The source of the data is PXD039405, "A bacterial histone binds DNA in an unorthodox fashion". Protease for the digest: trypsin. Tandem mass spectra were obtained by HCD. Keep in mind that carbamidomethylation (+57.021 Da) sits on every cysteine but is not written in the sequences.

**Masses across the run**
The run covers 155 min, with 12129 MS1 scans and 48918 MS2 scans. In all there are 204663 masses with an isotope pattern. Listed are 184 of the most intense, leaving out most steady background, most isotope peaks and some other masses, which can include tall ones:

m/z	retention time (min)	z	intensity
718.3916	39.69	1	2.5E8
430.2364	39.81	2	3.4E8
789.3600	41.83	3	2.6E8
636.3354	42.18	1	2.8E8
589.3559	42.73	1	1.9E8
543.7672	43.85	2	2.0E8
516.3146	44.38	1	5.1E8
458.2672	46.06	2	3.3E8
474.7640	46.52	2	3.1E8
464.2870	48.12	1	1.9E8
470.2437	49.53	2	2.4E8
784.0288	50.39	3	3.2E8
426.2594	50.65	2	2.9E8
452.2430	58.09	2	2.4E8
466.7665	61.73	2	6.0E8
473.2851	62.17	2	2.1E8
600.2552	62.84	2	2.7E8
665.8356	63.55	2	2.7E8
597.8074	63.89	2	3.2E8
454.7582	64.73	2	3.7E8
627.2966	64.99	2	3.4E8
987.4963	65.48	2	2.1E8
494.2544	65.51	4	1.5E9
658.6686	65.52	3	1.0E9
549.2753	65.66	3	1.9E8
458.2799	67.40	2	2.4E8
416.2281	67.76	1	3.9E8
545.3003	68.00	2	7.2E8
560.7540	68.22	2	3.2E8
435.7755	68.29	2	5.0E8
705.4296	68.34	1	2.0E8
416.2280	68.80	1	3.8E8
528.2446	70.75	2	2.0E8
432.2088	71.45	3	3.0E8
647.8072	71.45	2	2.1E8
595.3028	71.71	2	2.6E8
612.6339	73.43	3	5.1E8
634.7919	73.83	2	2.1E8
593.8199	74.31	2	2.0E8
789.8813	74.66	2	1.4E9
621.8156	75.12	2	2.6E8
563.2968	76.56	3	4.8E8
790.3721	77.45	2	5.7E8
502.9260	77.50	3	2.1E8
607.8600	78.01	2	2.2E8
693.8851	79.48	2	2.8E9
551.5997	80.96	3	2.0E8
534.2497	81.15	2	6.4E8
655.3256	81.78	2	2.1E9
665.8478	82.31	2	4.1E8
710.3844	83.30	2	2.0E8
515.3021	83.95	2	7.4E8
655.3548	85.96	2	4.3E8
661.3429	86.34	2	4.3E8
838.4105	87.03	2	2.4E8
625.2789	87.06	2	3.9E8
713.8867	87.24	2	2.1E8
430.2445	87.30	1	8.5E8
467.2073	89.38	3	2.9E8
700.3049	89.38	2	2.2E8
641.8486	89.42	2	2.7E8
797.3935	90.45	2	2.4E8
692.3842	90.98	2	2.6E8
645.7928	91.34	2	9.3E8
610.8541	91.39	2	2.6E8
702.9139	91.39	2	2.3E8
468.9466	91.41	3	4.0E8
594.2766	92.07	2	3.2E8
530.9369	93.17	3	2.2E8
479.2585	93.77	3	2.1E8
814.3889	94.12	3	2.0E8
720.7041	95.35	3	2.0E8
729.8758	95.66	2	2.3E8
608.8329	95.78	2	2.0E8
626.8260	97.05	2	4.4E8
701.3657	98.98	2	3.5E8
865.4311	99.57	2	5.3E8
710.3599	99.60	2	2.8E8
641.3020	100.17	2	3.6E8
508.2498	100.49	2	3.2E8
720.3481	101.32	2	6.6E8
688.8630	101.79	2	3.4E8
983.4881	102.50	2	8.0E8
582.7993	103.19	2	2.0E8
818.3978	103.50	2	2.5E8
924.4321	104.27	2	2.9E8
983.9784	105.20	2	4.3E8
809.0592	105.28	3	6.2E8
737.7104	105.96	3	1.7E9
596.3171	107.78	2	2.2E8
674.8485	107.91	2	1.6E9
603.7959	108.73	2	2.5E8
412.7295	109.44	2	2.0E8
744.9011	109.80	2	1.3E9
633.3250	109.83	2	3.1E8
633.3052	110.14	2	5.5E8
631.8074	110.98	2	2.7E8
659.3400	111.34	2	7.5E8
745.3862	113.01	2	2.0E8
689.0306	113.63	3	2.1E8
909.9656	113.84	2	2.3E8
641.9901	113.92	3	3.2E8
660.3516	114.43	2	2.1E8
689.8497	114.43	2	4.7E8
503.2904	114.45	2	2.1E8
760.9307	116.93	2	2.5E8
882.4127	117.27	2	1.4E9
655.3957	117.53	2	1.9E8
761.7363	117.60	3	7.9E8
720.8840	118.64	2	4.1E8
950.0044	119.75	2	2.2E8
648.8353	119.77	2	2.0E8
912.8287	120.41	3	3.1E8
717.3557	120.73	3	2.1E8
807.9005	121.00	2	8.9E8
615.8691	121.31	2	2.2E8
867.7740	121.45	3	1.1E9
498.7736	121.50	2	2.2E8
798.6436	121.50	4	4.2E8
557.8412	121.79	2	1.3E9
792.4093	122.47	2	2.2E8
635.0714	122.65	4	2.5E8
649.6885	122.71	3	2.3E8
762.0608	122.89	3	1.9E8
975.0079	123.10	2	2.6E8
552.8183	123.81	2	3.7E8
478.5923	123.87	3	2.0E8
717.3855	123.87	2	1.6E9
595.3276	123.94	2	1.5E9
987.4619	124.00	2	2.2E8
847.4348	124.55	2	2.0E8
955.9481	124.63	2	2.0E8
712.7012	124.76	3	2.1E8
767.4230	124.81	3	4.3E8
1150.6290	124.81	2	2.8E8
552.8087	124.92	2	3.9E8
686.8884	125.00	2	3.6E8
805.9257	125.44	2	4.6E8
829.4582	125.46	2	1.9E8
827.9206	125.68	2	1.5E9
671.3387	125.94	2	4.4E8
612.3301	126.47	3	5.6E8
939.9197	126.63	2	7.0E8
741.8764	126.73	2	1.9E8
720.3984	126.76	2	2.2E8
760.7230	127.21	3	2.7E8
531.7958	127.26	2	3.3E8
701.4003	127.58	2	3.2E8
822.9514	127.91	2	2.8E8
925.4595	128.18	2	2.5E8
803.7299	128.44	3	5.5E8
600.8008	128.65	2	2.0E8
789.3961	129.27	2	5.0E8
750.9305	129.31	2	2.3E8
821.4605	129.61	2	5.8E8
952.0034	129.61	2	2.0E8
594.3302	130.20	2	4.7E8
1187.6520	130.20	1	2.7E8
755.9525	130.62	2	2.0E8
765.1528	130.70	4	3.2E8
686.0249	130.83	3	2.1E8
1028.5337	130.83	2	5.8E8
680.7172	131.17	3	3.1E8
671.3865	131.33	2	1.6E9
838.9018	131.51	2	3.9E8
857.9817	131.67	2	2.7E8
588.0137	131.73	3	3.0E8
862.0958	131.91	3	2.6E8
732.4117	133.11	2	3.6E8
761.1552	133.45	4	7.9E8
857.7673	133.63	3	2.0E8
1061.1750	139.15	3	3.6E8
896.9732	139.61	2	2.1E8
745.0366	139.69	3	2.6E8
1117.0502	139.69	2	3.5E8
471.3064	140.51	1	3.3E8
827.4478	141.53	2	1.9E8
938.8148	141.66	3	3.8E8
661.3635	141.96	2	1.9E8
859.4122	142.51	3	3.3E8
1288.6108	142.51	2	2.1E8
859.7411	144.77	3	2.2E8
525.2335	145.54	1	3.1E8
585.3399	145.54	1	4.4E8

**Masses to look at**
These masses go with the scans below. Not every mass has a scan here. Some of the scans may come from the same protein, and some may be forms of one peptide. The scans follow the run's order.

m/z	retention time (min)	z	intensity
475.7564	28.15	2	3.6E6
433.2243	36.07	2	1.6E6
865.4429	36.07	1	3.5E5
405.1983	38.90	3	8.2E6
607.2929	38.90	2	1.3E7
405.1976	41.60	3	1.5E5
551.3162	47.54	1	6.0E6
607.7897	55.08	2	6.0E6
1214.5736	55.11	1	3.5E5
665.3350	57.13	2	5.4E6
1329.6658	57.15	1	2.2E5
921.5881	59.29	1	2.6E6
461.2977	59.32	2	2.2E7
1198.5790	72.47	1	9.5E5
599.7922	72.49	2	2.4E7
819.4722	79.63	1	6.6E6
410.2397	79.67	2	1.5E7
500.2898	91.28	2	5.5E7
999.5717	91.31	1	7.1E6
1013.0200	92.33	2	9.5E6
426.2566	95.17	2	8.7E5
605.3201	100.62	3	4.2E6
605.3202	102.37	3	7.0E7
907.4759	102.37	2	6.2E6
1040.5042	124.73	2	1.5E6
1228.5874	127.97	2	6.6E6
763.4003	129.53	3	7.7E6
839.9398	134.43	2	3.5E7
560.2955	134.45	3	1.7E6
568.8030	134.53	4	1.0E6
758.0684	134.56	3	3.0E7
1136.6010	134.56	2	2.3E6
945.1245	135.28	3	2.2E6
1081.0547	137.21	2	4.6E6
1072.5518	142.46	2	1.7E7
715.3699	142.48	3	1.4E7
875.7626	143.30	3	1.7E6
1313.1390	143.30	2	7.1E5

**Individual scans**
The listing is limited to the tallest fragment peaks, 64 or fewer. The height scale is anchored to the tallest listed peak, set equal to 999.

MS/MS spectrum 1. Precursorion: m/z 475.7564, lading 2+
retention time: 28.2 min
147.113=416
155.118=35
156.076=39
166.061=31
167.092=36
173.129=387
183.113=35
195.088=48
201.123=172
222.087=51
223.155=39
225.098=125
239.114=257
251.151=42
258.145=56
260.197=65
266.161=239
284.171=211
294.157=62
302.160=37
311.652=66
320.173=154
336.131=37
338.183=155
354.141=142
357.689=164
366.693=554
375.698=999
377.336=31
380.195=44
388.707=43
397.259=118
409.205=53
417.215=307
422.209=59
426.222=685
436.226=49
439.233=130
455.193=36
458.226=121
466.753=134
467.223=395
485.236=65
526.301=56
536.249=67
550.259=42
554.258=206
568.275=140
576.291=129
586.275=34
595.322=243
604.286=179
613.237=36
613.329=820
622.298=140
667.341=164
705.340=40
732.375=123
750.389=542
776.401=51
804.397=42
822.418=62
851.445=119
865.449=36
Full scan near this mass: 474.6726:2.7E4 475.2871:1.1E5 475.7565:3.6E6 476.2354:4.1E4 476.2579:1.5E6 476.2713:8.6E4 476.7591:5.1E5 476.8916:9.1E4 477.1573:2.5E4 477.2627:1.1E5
Peak annotations: y(1) (147.113) | y(2) (284.171) | y(3) (397.259) | y(4) (526.301) | y(5) (613.329) | y(6) (750.389) | y(6) 2+ (375.698) | y(7) (851.445) | y(7) 2+ (426.222) | b(2) (201.123) | b(3) (338.183) | b(5) (554.258) | b(6) (667.341) | b(7) (804.397) | y(2)-H2O (266.161) | y(5)-H2O (595.322) | y(6)-H2O (732.375) | y(6)-H2O 2+ (366.693) | y(7)-H2O 2+ (417.215) | b(2)-H2O (183.113) | b(3)-H2O (320.173) | b(5)-H2O (536.249) | a(2) (173.129) | a(7) (776.401) | p-H2O 2+ (466.753) | int IH-CO (223.155) | int HS (225.098) | int TH (239.114) | int IH (251.151) | int HSE-H2O (336.131) | int HSE (354.141) | int EIH (380.195) | int HSEI (467.223)
Possible identities:
* VTHSEIHK, probability 0.50
* VTHSELHK, probability 0.50
Protein: Probable cytosol aminopeptidase (pepA, Q6MH10)

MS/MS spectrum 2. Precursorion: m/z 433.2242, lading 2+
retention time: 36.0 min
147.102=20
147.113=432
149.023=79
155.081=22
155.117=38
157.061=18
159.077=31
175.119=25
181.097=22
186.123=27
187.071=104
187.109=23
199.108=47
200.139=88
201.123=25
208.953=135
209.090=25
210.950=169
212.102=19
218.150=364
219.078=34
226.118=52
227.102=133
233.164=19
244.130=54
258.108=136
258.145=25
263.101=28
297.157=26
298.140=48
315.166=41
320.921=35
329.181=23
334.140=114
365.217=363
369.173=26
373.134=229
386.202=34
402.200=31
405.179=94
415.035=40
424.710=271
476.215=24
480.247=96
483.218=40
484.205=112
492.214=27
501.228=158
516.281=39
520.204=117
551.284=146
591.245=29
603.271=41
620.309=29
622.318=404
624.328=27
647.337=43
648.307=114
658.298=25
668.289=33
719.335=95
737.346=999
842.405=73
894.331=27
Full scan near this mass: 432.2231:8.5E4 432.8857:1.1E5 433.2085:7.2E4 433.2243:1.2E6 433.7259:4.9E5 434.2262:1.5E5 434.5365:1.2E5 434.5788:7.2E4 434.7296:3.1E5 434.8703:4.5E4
Peak annotations: y(1) (147.113) | y(2) (218.150) | y(3) (365.217) | y(4) (480.247) | y(5) (551.284) | y(6) (622.318) | y(7) (737.346) | y(7) 2+ (369.173) | b(2) (244.130) | b(3) (315.166) | b(4) (386.202) | b(5) (501.228) | b(7) (719.335) | y(2)-H2O (200.139) | y(2)-NH3 (201.123) | b(2)-H2O (226.118) | b(2)-NH3 (227.102) | b(3)-H2O (297.157) | b(3)-NH3 (298.140) | b(5)-H2O (483.218) | b(5)-NH3 (484.205) | p-NH3 2+ (424.710) | int DA-CO (159.077) | int DA (187.071) | int DAA (258.108) | int DF (263.101) | int ADF (334.140) | int DAAD (373.134) | int AADF (405.179)
Possible identities:
* KDAADFAK, probability 0.99
Protein: Probable cytosol aminopeptidase (pepA, Q6MH10)

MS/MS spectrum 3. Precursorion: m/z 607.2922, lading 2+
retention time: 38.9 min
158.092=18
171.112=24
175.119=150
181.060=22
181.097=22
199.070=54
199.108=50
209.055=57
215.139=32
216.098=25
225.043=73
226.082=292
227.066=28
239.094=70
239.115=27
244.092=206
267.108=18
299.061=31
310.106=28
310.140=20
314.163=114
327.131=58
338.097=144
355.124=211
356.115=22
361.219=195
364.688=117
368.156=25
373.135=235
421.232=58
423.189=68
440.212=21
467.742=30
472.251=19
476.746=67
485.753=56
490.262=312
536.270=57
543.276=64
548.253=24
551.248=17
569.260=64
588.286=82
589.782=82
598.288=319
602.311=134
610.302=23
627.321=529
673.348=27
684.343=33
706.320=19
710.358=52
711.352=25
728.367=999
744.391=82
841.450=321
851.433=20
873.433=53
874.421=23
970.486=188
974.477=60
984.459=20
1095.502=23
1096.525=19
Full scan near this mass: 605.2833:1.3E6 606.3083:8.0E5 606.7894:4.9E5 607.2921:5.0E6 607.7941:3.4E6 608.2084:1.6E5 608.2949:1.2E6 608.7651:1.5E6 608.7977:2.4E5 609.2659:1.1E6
Peak annotations: y(1) (175.119) | y(3) (361.219) | y(4) (490.262) | y(5) (627.321) | y(5) 2+ (314.163) | y(6) (728.367) | y(6) 2+ (364.688) | y(7) (841.450) | y(7) 2+ (421.232) | y(8) (970.486) | y(8) 2+ (485.753) | b(2) (244.092) | b(3) (373.135) | y(1)-NH3 (158.092) | y(4)-H2O (472.251) | y(6)-H2O (710.358) | y(8)-H2O 2+ (476.746) | b(2)-H2O (226.082) | b(2)-NH3 (227.066) | b(3)-H2O (355.124) | b(5)-H2O (569.260) | b(6)-H2O (706.320) | a(2) (216.098) | p-H2O 2+ (598.288) | int IT (215.139) | int TH (239.115) | int HE (267.108) | int THE (368.156)
Possible identities:
* ENEITHESVR, probability 0.99
Protein: Probable cytosol aminopeptidase (pepA, Q6MH10)

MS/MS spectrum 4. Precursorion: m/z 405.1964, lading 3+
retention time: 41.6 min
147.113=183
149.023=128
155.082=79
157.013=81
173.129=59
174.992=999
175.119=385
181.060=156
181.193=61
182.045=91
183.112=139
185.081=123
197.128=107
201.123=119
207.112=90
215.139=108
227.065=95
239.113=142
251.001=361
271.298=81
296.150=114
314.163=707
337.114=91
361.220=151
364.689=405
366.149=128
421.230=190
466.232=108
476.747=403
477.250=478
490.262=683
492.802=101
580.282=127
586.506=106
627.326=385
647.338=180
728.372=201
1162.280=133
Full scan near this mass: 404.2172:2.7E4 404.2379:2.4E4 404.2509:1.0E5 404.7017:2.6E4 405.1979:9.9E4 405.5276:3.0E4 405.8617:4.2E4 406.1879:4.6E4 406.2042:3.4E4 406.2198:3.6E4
The same neutral mass as scan 3, in a different charge state, but 3 min later. The peaks in common include that scan's y(1), y(3), y(4), y(5), y(5) 2+, y(6), y(6) 2+ and y(7) 2+.
Peak annotations: y(1) (175.119) | y(3) (361.220) | y(4) (490.262) | y(5) (627.326) | y(5) 2+ (314.163) | y(6) (728.372) | y(6) 2+ (364.689) | y(7) 2+ (421.230) | y(8)-H2O 2+ (476.747) | b(2)-NH3 (227.065) | int IT-H2O (197.128) | int IT (215.139) | int TH (239.113) | y(8)-H2O 2+ isotope (477.250)
Possible identities:
* ENEITHESVR, probability 0.90
Protein: Probable cytosol aminopeptidase (pepA, Q6MH10)

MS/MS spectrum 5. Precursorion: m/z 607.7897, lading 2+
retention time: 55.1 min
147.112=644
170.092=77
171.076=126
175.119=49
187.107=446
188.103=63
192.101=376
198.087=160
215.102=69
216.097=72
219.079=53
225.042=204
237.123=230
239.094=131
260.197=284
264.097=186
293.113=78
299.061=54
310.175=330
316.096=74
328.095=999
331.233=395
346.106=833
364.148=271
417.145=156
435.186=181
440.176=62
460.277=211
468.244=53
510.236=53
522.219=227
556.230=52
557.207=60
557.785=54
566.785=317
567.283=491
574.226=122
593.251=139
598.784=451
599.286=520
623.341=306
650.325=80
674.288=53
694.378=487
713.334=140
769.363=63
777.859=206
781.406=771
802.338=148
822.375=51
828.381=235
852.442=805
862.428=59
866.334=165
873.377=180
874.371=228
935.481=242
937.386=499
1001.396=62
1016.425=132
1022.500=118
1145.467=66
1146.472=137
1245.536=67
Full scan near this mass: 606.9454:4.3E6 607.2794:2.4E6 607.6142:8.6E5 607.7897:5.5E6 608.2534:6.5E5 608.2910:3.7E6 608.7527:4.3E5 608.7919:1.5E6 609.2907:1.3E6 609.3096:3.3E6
Peak annotations: y(1) (147.112) | y(2) (260.197) | y(3) (331.233) | y(4) (460.277) | y(5) (623.341) | y(6) (694.378) | y(7) (781.406) | y(8) (852.442) | b(2) (216.097) | y(9)-CH4SO (935.481) | b(2)-H2O (198.087) | b(3)-NH3 (346.106) | b(4)-NH3 (417.145) | b(6)-H2O (574.226) | b(8)-H2O (866.334) | a(2) (188.103) | p-H2O 2+ (598.784) | int M(+15.99)A (219.079) | int YE (293.113) | int AYE (364.148) | int AYEA (435.186) | p-H2O 2+ isotope (599.286)
Possible identities:
* QSM(+15.99)ASAYEAIK, probability 0.99
Protein: Probable cytosol aminopeptidase (pepA, Q6MH10)

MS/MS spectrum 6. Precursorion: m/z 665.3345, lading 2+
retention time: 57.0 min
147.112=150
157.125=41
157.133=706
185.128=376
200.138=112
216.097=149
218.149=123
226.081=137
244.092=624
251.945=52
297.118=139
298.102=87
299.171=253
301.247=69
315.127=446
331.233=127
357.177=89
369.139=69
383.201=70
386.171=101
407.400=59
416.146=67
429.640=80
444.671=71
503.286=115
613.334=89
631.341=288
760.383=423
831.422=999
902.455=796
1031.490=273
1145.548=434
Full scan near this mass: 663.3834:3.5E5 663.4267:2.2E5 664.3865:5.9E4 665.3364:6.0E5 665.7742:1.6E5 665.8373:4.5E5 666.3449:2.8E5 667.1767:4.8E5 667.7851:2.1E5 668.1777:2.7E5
Peak annotations: y(1) (147.112) | y(2) (218.149) | y(3) (331.233) | y(5) (503.286) | y(6) (631.341) | y(7) (760.383) | y(8) (831.422) | y(9) (902.455) | y(10) (1031.490) | y(11) (1145.548) | b(2) (185.128) | b(3) (299.171) | y(2)-H2O (200.138) | y(6)-H2O (613.334) | a(2) (157.133) | int NE-CO (216.097) | int NE-H2O (226.081) | int NE (244.092) | int NEA-H2O (297.118) | int NEA (315.127) | int LNE (357.177)
Possible identities:
* ALNEAAEQGDLAK, probability 0.99
Protein: Uncharacterized protein (Bd3460, Q6MHS9)

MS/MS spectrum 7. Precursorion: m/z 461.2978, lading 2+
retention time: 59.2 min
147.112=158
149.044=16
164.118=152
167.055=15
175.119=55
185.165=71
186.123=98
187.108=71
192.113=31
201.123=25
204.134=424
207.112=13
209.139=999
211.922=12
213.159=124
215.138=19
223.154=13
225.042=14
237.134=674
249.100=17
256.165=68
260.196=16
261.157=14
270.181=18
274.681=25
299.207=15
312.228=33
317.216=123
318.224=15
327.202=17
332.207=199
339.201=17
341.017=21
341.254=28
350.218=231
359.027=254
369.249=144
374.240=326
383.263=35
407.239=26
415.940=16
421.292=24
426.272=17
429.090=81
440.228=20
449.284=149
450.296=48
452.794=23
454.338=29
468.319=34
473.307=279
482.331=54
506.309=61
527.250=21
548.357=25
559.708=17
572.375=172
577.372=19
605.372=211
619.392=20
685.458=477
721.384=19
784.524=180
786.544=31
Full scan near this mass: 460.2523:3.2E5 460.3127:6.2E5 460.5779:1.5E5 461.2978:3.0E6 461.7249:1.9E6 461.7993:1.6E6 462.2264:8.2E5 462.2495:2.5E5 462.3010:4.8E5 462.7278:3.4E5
Peak annotations: y(1) (147.112) | y(2) (204.134) | y(3) (317.216) | y(4) (374.240) | y(5) (473.307) | y(6) (572.375) | y(7) (685.458) | y(8) (784.524) | b(2) (237.134) | b(3) (350.218) | b(4) (449.284) | b(5) (548.357) | b(5) 2+ (274.681) | b(6) (605.372) | y(2)-H2O (186.123) | y(2)-NH3 (187.108) | y(3)-H2O (299.207) | b(3)-H2O (332.207) | a(2) (209.139) | a(4) (421.292) | int VI-CO (185.165) | int VI (213.159) | int VVG (256.165) | int VGL (270.181) | int VIV (312.228) | int VGLG (327.202) | int IVVG (369.249)
Possible identities:
* HVIVVGLGK, probability 0.99
Protein: Probable cytosol aminopeptidase (pepA, Q6MH10)

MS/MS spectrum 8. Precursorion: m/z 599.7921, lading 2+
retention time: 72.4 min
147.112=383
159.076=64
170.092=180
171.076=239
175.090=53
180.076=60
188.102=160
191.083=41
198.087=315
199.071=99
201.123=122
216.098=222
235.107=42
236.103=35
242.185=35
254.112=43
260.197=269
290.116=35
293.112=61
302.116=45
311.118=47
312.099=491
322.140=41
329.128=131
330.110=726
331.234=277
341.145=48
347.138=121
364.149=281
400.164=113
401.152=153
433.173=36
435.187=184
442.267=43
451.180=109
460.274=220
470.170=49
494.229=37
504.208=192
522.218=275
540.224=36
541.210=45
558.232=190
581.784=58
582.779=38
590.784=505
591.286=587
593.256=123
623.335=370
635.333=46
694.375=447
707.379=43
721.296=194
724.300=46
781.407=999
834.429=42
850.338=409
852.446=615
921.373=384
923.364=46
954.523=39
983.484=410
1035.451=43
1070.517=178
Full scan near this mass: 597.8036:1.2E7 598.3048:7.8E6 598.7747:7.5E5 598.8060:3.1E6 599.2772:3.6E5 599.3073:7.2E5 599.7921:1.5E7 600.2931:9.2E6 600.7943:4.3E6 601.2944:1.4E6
Against scan 5, the neutral mass is about 16.00 Da lighter. Recurring here: scan 5's y(1), y(2), y(3), y(4), y(5), y(6), y(7) and y(8).
Peak annotations: y(1) (147.112) | y(2) (260.197) | y(3) (331.234) | y(4) (460.274) | y(5) (623.335) | y(6) (694.375) | y(7) (781.407) | y(8) (852.446) | y(9) (983.484) | y(10) (1070.517) | b(2) (216.098) | b(3) (347.138) | y(2)-H2O (242.185) | y(4)-H2O (442.267) | y(8)-H2O (834.429) | b(2)-H2O (198.087) | b(2)-NH3 (199.071) | b(3)-H2O (329.128) | b(3)-NH3 (330.110) | b(4)-H2O (400.164) | b(4)-NH3 (401.152) | b(6)-H2O (558.232) | b(7)-H2O (721.296) | b(8)-H2O (850.338) | b(9)-H2O (921.373) | b(10)-NH3 (1035.451) | a(2) (188.102) | p-H2O 2+ (590.784) | int AS (159.076) | int AY (235.107) | int SMA (290.116) | int YE (293.112) | int SAY (322.140) | int AYE (364.149) | int AYEA (435.187) | int SAYE (451.180) | p-H2O 2+ isotope (591.286)
Possible identities:
* QSMASAYEAIK, probability 0.99
Protein: Probable cytosol aminopeptidase (pepA, Q6MH10)

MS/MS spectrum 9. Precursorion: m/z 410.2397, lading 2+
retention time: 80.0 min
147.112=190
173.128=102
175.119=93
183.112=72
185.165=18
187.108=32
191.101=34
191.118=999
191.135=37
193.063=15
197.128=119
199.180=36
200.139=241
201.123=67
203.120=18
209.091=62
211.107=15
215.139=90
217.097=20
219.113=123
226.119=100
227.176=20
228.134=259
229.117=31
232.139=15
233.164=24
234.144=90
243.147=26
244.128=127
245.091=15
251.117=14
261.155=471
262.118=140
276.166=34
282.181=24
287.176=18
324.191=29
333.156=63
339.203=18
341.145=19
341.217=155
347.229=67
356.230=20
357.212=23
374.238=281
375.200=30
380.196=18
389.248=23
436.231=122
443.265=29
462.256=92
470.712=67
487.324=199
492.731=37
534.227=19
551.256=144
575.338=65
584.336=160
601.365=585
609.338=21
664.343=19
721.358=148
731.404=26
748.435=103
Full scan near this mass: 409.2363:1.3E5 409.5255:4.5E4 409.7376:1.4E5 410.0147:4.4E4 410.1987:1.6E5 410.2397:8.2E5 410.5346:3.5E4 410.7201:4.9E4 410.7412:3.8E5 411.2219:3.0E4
Peak annotations: y(1) (147.112) | y(2) (261.155) | y(3) (374.238) | y(4) (487.324) | y(5) (601.365) | y(6) (748.435) | b(2) (219.113) | b(3) (333.156) | y(2)-H2O (243.147) | y(2)-NH3 (244.128) | y(3)-H2O (356.230) | y(3)-NH3 (357.212) | y(5)-NH3 (584.336) | y(6)-NH3 (731.404) | a(2) (191.118) | int LL-CO (199.180) | int NL-CO (200.139) | int LL (227.176) | int NL (228.134) | int FN (262.118) | int NLL (341.217) | int FNL (375.200)
Possible identities:
* AFNLLNK, probability 0.99
Protein: Probable cytosol aminopeptidase (pepA, Q6MH10)

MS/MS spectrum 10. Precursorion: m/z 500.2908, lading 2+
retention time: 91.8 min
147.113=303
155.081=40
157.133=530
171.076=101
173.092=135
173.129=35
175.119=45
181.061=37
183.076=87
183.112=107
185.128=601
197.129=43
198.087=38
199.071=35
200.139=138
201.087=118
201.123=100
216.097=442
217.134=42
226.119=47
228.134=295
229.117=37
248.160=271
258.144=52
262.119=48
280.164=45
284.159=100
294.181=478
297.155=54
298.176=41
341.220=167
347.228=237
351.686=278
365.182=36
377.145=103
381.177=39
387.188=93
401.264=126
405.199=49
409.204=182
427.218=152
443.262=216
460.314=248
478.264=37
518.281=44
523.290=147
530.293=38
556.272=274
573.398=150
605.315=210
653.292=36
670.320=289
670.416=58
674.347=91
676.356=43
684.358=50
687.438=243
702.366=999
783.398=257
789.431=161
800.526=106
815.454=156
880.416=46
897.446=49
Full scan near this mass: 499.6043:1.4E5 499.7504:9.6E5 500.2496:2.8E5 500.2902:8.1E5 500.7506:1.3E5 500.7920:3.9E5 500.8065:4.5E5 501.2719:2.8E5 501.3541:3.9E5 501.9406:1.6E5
Peak annotations: y(1) (147.113) | y(3) (405.199) | y(4) (518.281) | y(5) (605.315) | y(6) (702.366) | y(6) 2+ (351.686) | y(7) (815.454) | b(2) (185.128) | y(2)-H2O (258.144) | y(3)-H2O (387.188) | y(6)-H2O (684.358) | a(2) (157.133) | int LPS-H2O (280.164) | int LPS (298.176) | int PSLE (427.218)
Possible identities:
* ALLPSLEEK, probability 0.99
Protein: Probable cytosol aminopeptidase (pepA, Q6MH10)
Probably co-isolated: TNINFDFK (2+), giving b(2) (216.097) | y(2) (294.181) | y(4) (556.272) | y(5) (670.320) | y(6) (783.398) | y(7) (897.446)

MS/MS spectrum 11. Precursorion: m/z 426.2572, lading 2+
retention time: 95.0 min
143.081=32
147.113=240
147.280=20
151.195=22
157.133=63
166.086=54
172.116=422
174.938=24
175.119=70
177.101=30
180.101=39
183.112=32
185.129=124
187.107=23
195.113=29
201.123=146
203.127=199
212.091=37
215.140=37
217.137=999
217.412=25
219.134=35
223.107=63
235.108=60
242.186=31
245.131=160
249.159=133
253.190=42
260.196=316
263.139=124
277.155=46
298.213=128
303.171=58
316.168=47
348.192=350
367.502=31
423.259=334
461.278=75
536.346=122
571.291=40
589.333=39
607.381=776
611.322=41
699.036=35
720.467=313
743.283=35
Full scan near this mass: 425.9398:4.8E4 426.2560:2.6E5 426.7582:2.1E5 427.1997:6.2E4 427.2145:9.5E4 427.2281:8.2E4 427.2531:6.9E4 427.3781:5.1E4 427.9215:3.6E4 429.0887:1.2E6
Peak annotations: y(1) (147.113) | y(2) (260.196) | y(3) (423.259) | y(4) (536.346) | y(5) (607.381) | y(6) (720.467) | b(2) (245.131) | b(3) (316.168) | y(2)-H2O (242.186) | a(2) (217.137) | int LA-CO (157.133) | int LA (185.129) | int IY-CO (249.159) | int IY (277.155) | int LAI (298.213) | int AIY (348.192) | int LAIY (461.278)
Possible identities:
* MLAIYLK, probability 0.90

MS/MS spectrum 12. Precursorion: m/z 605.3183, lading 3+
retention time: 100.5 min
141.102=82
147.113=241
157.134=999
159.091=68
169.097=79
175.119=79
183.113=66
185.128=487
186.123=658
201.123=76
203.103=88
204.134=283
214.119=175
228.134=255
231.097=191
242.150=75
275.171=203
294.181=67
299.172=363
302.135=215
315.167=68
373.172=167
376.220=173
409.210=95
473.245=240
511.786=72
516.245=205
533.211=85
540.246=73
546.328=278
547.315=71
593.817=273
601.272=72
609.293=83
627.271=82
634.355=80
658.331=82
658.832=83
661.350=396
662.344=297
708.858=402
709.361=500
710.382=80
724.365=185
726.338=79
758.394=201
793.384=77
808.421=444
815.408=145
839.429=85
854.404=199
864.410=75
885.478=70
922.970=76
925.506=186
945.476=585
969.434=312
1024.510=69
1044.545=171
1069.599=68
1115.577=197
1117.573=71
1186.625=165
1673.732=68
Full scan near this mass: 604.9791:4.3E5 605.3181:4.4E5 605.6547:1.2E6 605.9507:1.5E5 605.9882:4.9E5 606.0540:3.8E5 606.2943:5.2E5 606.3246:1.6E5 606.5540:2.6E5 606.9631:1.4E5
Peak annotations: y(1) (147.113) | y(2) (204.134) | y(3) (275.171) | y(4) (376.220) | y(6) (546.328) | y(7) (661.350) | y(8) (808.421) | y(9) (945.476) | y(9) 2+ (473.245) | y(10) (1044.545) | y(11) (1115.577) | y(12) (1186.625) | y(12) 2+ (593.817) | y(13) 2+ (658.331) | y(14) 2+ (708.858) | y(15) 2+ (758.394) | y(16) 2+ (815.408) | b(2) (185.128) | b(3) (299.172) | y(2)-H2O (186.123) | a(2) (157.134) | int VT-H2O (183.113) | int VT (201.123) | int TE-CO (203.103) | int NV (214.119) | int LN (228.134) | int TE (231.097) | int AAV (242.150) | int TEA (302.135) | int NVT (315.167) | int TEAA (373.172) | y(13) 2+ isotope (658.832) | y(14) 2+ isotope (709.361)
Possible identities:
* ALNVTEAAVHFDGITAGK, probability 0.99
Protein: Probable cytosol aminopeptidase (pepA, Q6MH10)

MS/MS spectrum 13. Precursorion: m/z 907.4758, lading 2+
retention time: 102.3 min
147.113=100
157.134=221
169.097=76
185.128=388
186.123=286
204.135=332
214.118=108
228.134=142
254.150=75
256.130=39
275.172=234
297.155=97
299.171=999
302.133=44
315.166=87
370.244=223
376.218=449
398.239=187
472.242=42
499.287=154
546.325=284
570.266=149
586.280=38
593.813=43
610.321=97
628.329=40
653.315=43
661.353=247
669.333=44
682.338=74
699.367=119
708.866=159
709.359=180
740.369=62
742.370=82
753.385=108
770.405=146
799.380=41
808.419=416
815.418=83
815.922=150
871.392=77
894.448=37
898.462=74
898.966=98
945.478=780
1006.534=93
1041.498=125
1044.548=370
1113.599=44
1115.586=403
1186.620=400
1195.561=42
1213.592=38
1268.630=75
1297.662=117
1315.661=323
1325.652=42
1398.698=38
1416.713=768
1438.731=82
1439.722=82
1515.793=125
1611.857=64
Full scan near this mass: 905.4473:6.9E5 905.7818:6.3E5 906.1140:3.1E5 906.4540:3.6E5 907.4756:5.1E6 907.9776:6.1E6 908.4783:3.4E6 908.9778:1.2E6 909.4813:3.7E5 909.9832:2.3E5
Same neutral mass as scan 12, at another charge, but 2 min later. Shared peaks include that scan's y(8), y(9), y(10), y(11), y(12), y(12) 2+, y(14) 2+ and y(16) 2+.
Peak annotations: y(1) (147.113) | y(2) (204.135) | y(3) (275.172) | y(4) (376.218) | y(6) (546.325) | y(7) (661.353) | y(8) (808.419) | y(9) (945.478) | y(10) (1044.548) | y(11) (1115.586) | y(12) (1186.620) | y(12) 2+ (593.813) | y(13) (1315.661) | y(14) (1416.713) | y(14) 2+ (708.866) | y(15) (1515.793) | y(16) 2+ (815.418) | b(2) (185.128) | b(3) (299.171) | b(4) (398.239) | b(5) (499.287) | b(6) (628.329) | b(7) (699.367) | b(8) (770.405) | b(10) (1006.534) | b(12) (1268.630) | b(13) (1325.652) | b(14) (1438.731) | y(2)-H2O (186.123) | y(13)-H2O (1297.662) | y(14)-H2O (1398.698) | b(6)-H2O (610.321) | b(7)-NH3 (682.338) | b(8)-NH3 (753.385) | a(2) (157.134) | a(4) (370.244) | p-H2O 2+ (898.462) | p-NH3 2+ (898.966) | int NV (214.118) | int LN (228.134) | int NVT-H2O (297.155) | int TEA (302.133) | int NVT (315.166) | y(16) 2+ isotope (815.922) | b(14) isotope (1439.722)
Possible identities:
* ALNVTEAAVHFDGITAGK, probability 0.99
Protein: Probable cytosol aminopeptidase (pepA, Q6MH10)

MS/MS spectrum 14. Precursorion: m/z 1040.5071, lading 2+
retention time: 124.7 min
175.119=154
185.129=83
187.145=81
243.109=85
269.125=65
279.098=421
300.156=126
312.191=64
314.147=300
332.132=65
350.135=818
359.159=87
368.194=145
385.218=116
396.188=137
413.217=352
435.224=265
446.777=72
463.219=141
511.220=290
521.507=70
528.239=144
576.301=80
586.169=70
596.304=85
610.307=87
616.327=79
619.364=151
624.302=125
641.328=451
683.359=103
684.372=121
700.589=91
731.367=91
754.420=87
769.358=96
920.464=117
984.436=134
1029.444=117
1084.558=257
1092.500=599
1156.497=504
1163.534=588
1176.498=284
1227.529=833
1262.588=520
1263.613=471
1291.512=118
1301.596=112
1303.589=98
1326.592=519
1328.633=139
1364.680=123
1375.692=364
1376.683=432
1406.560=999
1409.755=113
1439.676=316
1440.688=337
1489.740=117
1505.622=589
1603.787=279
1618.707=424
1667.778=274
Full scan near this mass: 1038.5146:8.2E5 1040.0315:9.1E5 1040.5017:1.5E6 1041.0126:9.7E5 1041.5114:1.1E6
Peak annotations: y(1) (175.119) | y(5) (683.359) | y(8) (984.436) | y(10) (1156.497) | y(11) (1227.529) | y(12) (1326.592) | y(13) (1439.676) | y(15) (1667.778) | b(4) (314.147) | b(5) (413.217) | b(6) (528.239) | b(7) (641.328) | b(8) (754.420) | y(10)-CH4SO (1092.500) | y(11)-CH4SO (1163.534) | y(13)-CH4SO (1375.692) | b(5)-NH3 (396.188) | b(6)-NH3 (511.220) | b(7)-NH3 (624.302) | a(5) (385.218) | int GAN (243.109) | y(13) isotope (1440.688)
Possible identities:
* AGANVDIIVAGDEGDTLFM(+15.99)R, probability 0.99
Protein: Uncharacterized protein (Bd3460, Q6MHS9)

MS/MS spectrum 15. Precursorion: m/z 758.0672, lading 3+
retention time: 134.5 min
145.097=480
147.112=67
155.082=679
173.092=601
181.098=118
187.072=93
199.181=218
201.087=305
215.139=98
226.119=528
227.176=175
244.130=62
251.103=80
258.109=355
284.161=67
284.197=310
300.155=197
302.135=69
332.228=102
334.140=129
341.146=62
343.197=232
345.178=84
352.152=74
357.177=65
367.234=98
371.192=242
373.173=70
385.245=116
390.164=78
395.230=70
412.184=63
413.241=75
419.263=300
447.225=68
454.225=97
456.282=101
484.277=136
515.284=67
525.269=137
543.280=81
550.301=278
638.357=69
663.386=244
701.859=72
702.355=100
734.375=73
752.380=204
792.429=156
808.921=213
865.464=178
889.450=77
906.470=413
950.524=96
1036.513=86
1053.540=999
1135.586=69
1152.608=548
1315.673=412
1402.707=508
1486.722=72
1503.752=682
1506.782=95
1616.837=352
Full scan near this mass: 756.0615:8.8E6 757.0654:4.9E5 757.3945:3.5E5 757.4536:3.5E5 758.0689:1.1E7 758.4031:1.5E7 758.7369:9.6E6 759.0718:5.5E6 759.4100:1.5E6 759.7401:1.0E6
Peak annotations: y(1) (147.112) | y(3) (332.228) | y(4) (419.263) | y(5) (550.301) | y(6) (663.386) | y(7) (792.429) | y(8) (906.470) | y(9) (1053.540) | y(10) (1152.608) | y(11) (1315.673) | y(12) (1402.707) | y(12) 2+ (701.859) | y(13) (1503.752) | y(13) 2+ (752.380) | y(14) (1616.837) | y(14) 2+ (808.921) | y(15) 2+ (865.464) | y(17) 2+ (950.524) | b(2) (173.092) | b(3) (244.130) | b(4) (373.173) | b(6) (543.280) | y(8)-NH3 (889.450) | y(9)-NH3 (1036.513) | y(10)-NH3 (1135.586) | y(13)-NH3 (1486.722) | b(2)-H2O (155.082) | b(3)-H2O (226.119) | b(5)-H2O (412.184) | b(6)-H2O (525.269) | b(7)-H2O (638.357) | a(2) (145.097) | a(4) (345.178) | a(6) (515.284) | int EG (187.072) | int LI-CO (199.181) | int AE (201.087) | int LT (215.139) | int LI (227.176) | int SY (251.103) | int AEG (258.109) | int GLI (284.197) | int EGL (300.155) | int TAE (302.135) | int TSY-H2O (334.140) | int TSY (352.152) | int NEL (357.177) | int AEGL (371.192) | int EGLI (413.241) | y(12) 2+ isotope (702.355)
Possible identities:
* ATAEGLILTSYVFNELMSGKK, probability 0.99
Protein: Probable cytosol aminopeptidase (pepA, Q6MH10)

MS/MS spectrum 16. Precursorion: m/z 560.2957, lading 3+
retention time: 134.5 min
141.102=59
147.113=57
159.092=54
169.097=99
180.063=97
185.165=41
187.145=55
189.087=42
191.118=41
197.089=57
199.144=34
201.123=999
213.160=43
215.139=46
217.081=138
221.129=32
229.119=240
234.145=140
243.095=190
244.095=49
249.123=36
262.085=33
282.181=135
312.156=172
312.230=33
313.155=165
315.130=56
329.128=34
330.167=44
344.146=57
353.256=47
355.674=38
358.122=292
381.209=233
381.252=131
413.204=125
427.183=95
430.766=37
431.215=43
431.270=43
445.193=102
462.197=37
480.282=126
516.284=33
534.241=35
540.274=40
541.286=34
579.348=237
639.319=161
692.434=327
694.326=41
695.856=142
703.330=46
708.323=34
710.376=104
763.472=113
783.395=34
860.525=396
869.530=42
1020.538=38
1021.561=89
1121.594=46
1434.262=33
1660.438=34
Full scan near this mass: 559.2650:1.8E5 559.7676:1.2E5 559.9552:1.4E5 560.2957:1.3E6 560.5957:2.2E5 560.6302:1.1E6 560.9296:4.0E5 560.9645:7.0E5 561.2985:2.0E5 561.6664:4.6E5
Peak annotations: y(1) (147.113) | y(2) (234.145) | y(3) (381.209) | y(4) (480.282) | y(5) (579.348) | y(6) (692.434) | y(7) (763.472) | y(8) (860.525) | y(8) 2+ (430.766) | y(10) (1121.594) | b(2) (229.119) | b(3) (344.146) | b(4) (445.193) | b(4)-H2O (427.183) | a(2) (201.123) | int PA-CO (141.102) | int PA (169.097) | int LV-CO (185.165) | int TL-CO (187.145) | int DT-CO (189.087) | int VV (199.144) | int LV (213.160) | int TL (215.139) | int DT (217.081) | int TC (262.085) | int PAL (282.181) | int IDT-H2O (312.156) | int LVV (312.230) | int CPA (329.128) | int IDT (330.167) | int PALV (381.252) | int DTLT (431.215)
Possible identities:
* DIDTLTCPALVVFSK, probability 0.99
Protein: Probable cytosol aminopeptidase (pepA, Q6MH10)

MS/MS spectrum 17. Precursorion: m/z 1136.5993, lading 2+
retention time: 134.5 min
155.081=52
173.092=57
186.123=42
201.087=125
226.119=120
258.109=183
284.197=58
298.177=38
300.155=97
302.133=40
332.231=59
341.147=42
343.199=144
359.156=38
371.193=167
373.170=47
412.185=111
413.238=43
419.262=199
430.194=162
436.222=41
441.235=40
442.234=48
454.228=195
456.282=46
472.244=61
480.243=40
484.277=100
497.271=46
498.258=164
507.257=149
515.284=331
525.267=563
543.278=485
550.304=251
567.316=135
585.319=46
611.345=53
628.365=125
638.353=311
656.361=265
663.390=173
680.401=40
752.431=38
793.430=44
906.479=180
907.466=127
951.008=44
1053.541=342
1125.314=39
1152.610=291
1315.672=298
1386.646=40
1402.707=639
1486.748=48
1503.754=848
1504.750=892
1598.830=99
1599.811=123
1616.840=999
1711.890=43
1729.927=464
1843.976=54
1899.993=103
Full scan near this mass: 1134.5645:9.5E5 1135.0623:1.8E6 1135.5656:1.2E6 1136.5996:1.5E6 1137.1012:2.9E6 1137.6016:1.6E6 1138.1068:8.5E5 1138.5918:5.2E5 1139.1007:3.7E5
The same neutral mass as scan 15, at another charge and at about the same time. Shared peaks include scan 15's y(6), y(8), y(9), y(10), y(11), y(12), y(13) and y(14).
Peak annotations: y(3) (332.231) | y(4) (419.262) | y(5) (550.304) | y(6) (663.390) | y(8) (906.479) | y(9) (1053.541) | y(10) (1152.610) | y(11) (1315.672) | y(12) (1402.707) | y(13) (1503.754) | y(14) (1616.840) | y(15) (1729.927) | b(2) (173.092) | b(4) (373.170) | b(5) (430.194) | b(6) (543.278) | b(7) (656.361) | y(14)-H2O (1598.830) | y(14)-NH3 (1599.811) | b(2)-H2O (155.081) | b(3)-H2O (226.119) | b(5)-H2O (412.185) | b(6)-H2O (525.267) | b(7)-H2O (638.353) | a(6) (515.284) | a(7) (628.365) | int GK (186.123) | int AE (201.087) | int AEG (258.109) | int GLI (284.197) | int EGL (300.155) | int TAE (302.133) | int TAEG (359.156) | int AEGL (371.193) | int EGLI (413.238) | y(13) isotope (1504.750)
Possible identities:
* ATAEGLILTSYVFNELMSGKK, probability 0.99
Protein: Probable cytosol aminopeptidase (pepA, Q6MH10)

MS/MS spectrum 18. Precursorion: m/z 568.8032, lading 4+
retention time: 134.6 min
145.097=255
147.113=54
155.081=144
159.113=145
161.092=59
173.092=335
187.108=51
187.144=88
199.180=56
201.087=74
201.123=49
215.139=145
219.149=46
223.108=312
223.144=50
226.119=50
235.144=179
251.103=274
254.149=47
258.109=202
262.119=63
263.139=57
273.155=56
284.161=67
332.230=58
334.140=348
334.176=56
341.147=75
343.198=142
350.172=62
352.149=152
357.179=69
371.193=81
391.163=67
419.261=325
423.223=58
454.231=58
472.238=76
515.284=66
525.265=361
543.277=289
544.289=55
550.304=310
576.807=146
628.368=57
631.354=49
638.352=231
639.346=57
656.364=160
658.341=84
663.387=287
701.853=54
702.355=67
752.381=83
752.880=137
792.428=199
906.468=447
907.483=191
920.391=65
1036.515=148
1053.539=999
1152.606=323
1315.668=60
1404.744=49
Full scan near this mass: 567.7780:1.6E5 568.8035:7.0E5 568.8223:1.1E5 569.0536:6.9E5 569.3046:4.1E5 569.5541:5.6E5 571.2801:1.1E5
Same neutral mass as scan 17, at another charge and at about the same time. Shared peaks include scan 17's y(3), y(4), y(5), y(6), y(8), y(9), y(10) and y(11).
Peak annotations: y(1) (147.113) | y(3) (332.230) | y(4) (419.261) | y(5) (550.304) | y(6) (663.387) | y(7) (792.428) | y(8) (906.468) | y(9) (1053.539) | y(10) (1152.606) | y(10) 2+ (576.807) | y(11) (1315.668) | y(11) 2+ (658.341) | y(12) 2+ (701.853) | y(13) 2+ (752.381) | b(2) (173.092) | b(6) (543.277) | b(7) (656.364) | y(9)-NH3 (1036.515) | b(2)-H2O (155.081) | b(3)-H2O (226.119) | b(6)-H2O (525.265) | b(7)-H2O (638.352) | a(2) (145.097) | a(6) (515.284) | a(7) (628.368) | int LT-CO (187.144) | int AE (201.087) | int LT (215.139) | int SY-CO (223.108) | int YV-CO (235.144) | int SY (251.103) | int AEG (258.109) | int FN (262.119) | int YV (263.139) | int SGK (273.155) | int TSY-H2O (334.140) | int SYV (350.172) | int TSY (352.149) | int NEL (357.179) | int AEGL (371.193) | int FNE (391.163) | y(12) 2+ isotope (702.355) | y(13) 2+ isotope (752.880)
Possible identities:
* ATAEGLILTSYVFNELMSGKK, probability 0.99
Protein: Probable cytosol aminopeptidase (pepA, Q6MH10)

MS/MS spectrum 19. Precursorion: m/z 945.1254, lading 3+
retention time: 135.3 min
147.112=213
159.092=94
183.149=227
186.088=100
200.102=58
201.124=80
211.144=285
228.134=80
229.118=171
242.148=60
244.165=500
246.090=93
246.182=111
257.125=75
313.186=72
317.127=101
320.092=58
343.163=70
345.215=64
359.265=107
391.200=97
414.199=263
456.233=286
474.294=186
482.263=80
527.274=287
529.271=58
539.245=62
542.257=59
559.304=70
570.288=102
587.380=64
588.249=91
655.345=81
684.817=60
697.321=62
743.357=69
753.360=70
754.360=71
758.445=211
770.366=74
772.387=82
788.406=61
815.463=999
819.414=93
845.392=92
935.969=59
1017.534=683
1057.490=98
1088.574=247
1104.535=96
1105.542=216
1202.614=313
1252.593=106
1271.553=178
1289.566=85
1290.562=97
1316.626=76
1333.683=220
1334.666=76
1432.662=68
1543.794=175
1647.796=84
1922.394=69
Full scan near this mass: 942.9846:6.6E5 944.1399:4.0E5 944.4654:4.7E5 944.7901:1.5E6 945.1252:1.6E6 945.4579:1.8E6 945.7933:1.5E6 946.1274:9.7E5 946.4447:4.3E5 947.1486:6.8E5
Peak annotations: y(1) (147.112) | y(2) (246.182) | y(3) (359.265) | y(4) (474.294) | y(5) (587.380) | y(7) (758.445) | y(8) (815.463) | y(10) (1017.534) | y(11) (1088.574) | y(12) (1202.614) | y(13) (1333.683) | y(15) (1543.794) | b(2) (229.118) | b(5) (527.274) | b(6) (655.345) | b(7) (770.366) | b(10) (1057.490) | b(12) (1289.566) | y(13)-NH3 (1316.626) | b(12)-H2O (1271.553) | a(2) (201.124) | int PL-CO (183.149) | int NA (186.088) | int AQ (200.102) | int PL (211.144) | int LN (228.134) | int MN (246.090) | int NAA (257.125) | int MNA (317.127) | int DLN (343.163) | int DLNA (414.199) | b(12) isotope (1290.562)
Possible identities:
* IDLNAQDETGMTPLMNAAMGGNLDIVK with an M+1 precursor, probability 0.99
Protein: Uncharacterized protein (Bd3460, Q6MHS9)

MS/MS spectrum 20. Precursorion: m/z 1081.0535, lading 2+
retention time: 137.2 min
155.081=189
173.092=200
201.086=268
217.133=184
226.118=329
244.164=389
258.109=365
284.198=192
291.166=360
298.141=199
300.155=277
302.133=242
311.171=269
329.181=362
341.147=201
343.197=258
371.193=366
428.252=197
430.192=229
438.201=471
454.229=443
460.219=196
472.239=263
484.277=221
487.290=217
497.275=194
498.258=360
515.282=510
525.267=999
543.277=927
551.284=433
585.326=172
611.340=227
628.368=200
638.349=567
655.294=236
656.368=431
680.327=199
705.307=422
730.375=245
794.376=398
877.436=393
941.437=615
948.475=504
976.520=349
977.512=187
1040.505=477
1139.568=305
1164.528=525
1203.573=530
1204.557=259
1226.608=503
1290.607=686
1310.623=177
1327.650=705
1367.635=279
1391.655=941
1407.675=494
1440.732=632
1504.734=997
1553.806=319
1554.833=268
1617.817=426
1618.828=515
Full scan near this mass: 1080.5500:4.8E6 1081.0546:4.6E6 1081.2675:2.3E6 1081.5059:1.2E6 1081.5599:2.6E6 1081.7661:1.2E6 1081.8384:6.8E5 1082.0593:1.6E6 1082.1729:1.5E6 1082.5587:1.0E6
Peak annotations: y(3) (291.166) | y(4) (438.201) | y(5) (551.284) | y(6) (680.327) | y(7) (794.376) | y(8) (941.437) | y(9) (1040.505) | y(10) (1203.573) | y(11) (1290.607) | y(12) (1391.655) | y(13) (1504.734) | y(14) (1617.817) | b(2) (173.092) | b(5) (430.192) | b(6) (543.277) | y(5)-CH4SO (487.290) | y(7)-CH4SO (730.375) | y(8)-CH4SO (877.436) | y(10)-CH4SO (1139.568) | y(11)-CH4SO (1226.608) | y(12)-CH4SO (1327.650) | y(13)-CH4SO (1440.732) | b(2)-H2O (155.081) | b(3)-H2O (226.118) | b(6)-H2O (525.267) | b(7)-H2O (638.349) | a(6) (515.282) | int AE (201.086) | int AEG (258.109) | int GLI (284.198) | int EGL (300.155) | int TAE (302.133) | int AEGL (371.193) | y(14) isotope (1618.828)
Possible identities:
* ATAEGLILTSYVFNELM(+15.99)SGK with an M+1 precursor, probability 0.99
Protein: Probable cytosol aminopeptidase (pepA, Q6MH10)

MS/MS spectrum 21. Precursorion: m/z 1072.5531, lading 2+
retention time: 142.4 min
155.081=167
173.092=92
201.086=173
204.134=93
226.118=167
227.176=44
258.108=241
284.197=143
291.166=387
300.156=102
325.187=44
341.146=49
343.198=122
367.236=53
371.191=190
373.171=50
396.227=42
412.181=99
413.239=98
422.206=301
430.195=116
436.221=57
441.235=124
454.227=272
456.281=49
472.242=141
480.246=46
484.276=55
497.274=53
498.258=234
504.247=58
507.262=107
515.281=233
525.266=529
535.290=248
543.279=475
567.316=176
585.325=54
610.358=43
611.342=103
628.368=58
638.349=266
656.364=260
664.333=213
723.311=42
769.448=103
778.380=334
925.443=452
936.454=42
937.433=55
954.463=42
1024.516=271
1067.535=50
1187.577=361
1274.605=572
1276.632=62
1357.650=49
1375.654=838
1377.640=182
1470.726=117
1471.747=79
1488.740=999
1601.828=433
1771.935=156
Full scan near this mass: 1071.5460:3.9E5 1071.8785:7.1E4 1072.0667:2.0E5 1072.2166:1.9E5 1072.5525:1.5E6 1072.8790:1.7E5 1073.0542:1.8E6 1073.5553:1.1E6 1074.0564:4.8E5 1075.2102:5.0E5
Against scan 15, the neutral mass is about 128.09 Da lighter. Recurring here: that scan's b(2), b(4) and b(6). Moved by the same mass: scan 15's y(3) to 204.134 (y(2) here), y(4) to 291.166 (y(3) here), y(5) to 422.206 (y(4) here), y(6) to 535.290 (y(5) here), y(7) to 664.333 (y(6) here).
Peak annotations: y(2) (204.134) | y(3) (291.166) | y(4) (422.206) | y(5) (535.290) | y(6) (664.333) | y(7) (778.380) | y(8) (925.443) | y(9) (1024.516) | y(10) (1187.577) | y(11) (1274.605) | y(12) (1375.654) | y(13) (1488.740) | y(14) (1601.828) | y(16) (1771.935) | b(2) (173.092) | b(4) (373.171) | b(5) (430.195) | b(6) (543.279) | b(7) (656.364) | b(8) (769.448) | y(12)-H2O (1357.650) | y(13)-H2O (1470.726) | b(2)-H2O (155.081) | b(3)-H2O (226.118) | b(5)-H2O (412.181) | b(6)-H2O (525.266) | b(7)-H2O (638.349) | a(6) (515.281) | a(7) (628.368) | int AE (201.086) | int LI (227.176) | int AEG (258.108) | int GLI (284.197) | int EGL (300.156) | int AEGL (371.191) | int EGLI (413.239) | int FNEL (504.247)
Possible identities:
* ATAEGLILTSYVFNELMSGK, probability 0.99
Protein: Probable cytosol aminopeptidase (pepA, Q6MH10)

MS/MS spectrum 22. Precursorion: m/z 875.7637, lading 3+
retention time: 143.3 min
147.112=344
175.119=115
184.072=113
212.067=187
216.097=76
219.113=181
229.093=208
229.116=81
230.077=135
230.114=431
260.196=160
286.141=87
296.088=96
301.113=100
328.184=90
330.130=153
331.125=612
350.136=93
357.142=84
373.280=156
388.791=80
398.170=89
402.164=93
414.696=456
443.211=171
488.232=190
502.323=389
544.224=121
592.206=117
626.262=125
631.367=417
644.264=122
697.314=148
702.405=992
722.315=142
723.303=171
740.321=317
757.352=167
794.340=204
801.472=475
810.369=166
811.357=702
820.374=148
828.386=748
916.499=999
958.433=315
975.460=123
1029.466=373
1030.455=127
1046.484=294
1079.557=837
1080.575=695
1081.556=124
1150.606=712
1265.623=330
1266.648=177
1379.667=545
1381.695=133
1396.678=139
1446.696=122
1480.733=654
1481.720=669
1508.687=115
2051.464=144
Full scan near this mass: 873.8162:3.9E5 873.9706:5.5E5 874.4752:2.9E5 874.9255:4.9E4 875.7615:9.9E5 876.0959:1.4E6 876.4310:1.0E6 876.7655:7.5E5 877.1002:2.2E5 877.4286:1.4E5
Peak annotations: y(1) (147.112) | y(2) (260.196) | y(3) (373.280) | y(4) (502.323) | y(5) (631.367) | y(6) (702.405) | y(7) (801.472) | y(8) (916.499) | y(9) (1079.557) | y(10) (1150.606) | y(11) (1265.623) | y(12) (1379.667) | y(13) (1480.733) | b(2) (229.093) | b(7) (644.264) | b(8) (757.352) | b(9) (828.386) | b(10) (975.460) | b(11) (1046.484) | b(2)-NH3 (212.067) | b(7)-H2O (626.262) | b(8)-NH3 (740.321) | b(9)-H2O (810.369) | b(9)-NH3 (811.357) | b(10)-NH3 (958.433) | b(11)-NH3 (1029.466) | int TN (216.097) | int AF (219.113) | int ND (230.077) | int DVA (286.141) | int NDA (301.113) | int AEE (330.130) | int TND (331.125) | int DAY (350.136) | int TNDA (402.164) | int AEEL (443.211)
Possible identities:
* NNGGETALAFAVTNDAYDVAEELIK, probability 0.99
Protein: Uncharacterized protein (Bd3460, Q6MHS9)

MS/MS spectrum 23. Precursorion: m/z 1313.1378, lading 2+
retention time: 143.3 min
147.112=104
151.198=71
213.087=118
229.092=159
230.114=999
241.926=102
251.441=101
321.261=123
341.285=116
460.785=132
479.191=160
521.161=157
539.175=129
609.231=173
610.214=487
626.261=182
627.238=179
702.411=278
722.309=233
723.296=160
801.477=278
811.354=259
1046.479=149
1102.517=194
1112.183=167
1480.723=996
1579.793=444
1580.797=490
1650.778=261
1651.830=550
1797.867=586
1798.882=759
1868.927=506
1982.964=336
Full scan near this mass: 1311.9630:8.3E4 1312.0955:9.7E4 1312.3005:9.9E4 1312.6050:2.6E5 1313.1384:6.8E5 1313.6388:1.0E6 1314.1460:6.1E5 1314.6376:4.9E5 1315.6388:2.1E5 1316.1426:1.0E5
The same neutral mass as scan 22, in a different charge state and at about the same time. Shared peaks include scan 22's b(2), b(11), y(1), y(6), y(7) and y(13).
Peak annotations: y(1) (147.112) | y(6) (702.411) | y(7) (801.477) | y(13) (1480.723) | y(14) (1579.793) | y(16) (1797.867) | y(17) (1868.927) | b(2) (229.092) | b(11) (1046.479) | b(7)-H2O (626.261) | b(7)-NH3 (627.238) | b(9)-NH3 (811.354) | y(14) isotope (1580.797) | y(16) isotope (1798.882)
Possible identities:
* NNGGETALAFAVTNDAYDVAEELIK, probability 0.90
Protein: Uncharacterized protein (Bd3460, Q6MHS9)

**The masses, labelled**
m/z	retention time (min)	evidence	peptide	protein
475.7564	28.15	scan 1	VTHSEIHK (I or L uncertain)	pepA
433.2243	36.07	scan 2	KDAADFAK	pepA
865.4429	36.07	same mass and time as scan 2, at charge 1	KDAADFAK	pepA
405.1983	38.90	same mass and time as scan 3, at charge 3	ENEITHESVR	pepA
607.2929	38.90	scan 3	ENEITHESVR	pepA
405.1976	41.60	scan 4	ENEITHESVR	pepA
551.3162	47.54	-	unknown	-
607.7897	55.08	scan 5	QSM(+15.99)ASAYEAIK	pepA
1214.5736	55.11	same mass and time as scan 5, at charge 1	QSM(+15.99)ASAYEAIK	pepA
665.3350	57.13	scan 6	ALNEAAEQGDLAK	Uncharacterized protein (Q6MHS9)
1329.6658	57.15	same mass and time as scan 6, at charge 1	ALNEAAEQGDLAK	Uncharacterized protein (Q6MHS9)
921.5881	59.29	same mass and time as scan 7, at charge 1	HVIVVGLGK	pepA
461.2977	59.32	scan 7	HVIVVGLGK	pepA
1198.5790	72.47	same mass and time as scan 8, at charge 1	QSMASAYEAIK	pepA
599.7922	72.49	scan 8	QSMASAYEAIK	pepA
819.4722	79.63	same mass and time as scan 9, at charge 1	AFNLLNK	pepA
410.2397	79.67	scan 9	AFNLLNK	pepA
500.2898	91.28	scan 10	ALLPSLEEK	pepA
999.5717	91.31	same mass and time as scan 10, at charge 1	ALLPSLEEK	pepA
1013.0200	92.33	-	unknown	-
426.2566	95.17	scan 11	MLAIYLK	-
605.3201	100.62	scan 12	ALNVTEAAVHFDGITAGK	pepA
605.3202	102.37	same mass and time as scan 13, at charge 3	ALNVTEAAVHFDGITAGK	pepA
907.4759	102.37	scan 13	ALNVTEAAVHFDGITAGK	pepA
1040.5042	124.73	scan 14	AGANVDIIVAGDEGDTLFM(+15.99)R	Uncharacterized protein (Q6MHS9)
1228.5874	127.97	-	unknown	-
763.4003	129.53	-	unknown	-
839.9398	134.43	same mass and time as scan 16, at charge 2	DIDTLTCPALVVFSK	pepA
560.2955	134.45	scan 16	DIDTLTCPALVVFSK	pepA
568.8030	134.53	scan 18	ATAEGLILTSYVFNELMSGKK	pepA
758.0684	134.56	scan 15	ATAEGLILTSYVFNELMSGKK	pepA
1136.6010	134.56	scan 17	ATAEGLILTSYVFNELMSGKK	pepA
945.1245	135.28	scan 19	IDLNAQDETGMTPLMNAAMGGNLDIVK with an M+1 precursor	Uncharacterized protein (Q6MHS9)
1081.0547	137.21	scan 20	ATAEGLILTSYVFNELM(+15.99)SGK with an M+1 precursor	pepA
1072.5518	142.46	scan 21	ATAEGLILTSYVFNELMSGK	pepA
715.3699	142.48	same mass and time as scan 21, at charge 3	ATAEGLILTSYVFNELMSGK	pepA
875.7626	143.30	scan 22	NNGGETALAFAVTNDAYDVAEELIK	Uncharacterized protein (Q6MHS9)
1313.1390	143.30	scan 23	NNGGETALAFAVTNDAYDVAEELIK	Uncharacterized protein (Q6MHS9)

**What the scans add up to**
- Scans 1, 2, 3, 4, 5, 7, 8, 9, 10, 12, 13, 15, 16, 17, 18, 20 and 21: 11 peptides of Probable cytosol aminopeptidase (pepA, Q6MH10). These scans cover residues 2-23, 34-50 and 72-148 of its 500 residues.
- Scans 6, 14, 19, 22 and 23: 4 peptides of Uncharacterized protein (Bd3460, Q6MHS9). These scans cover residues 32-44, 54-80 and 93-137 of its 220 residues.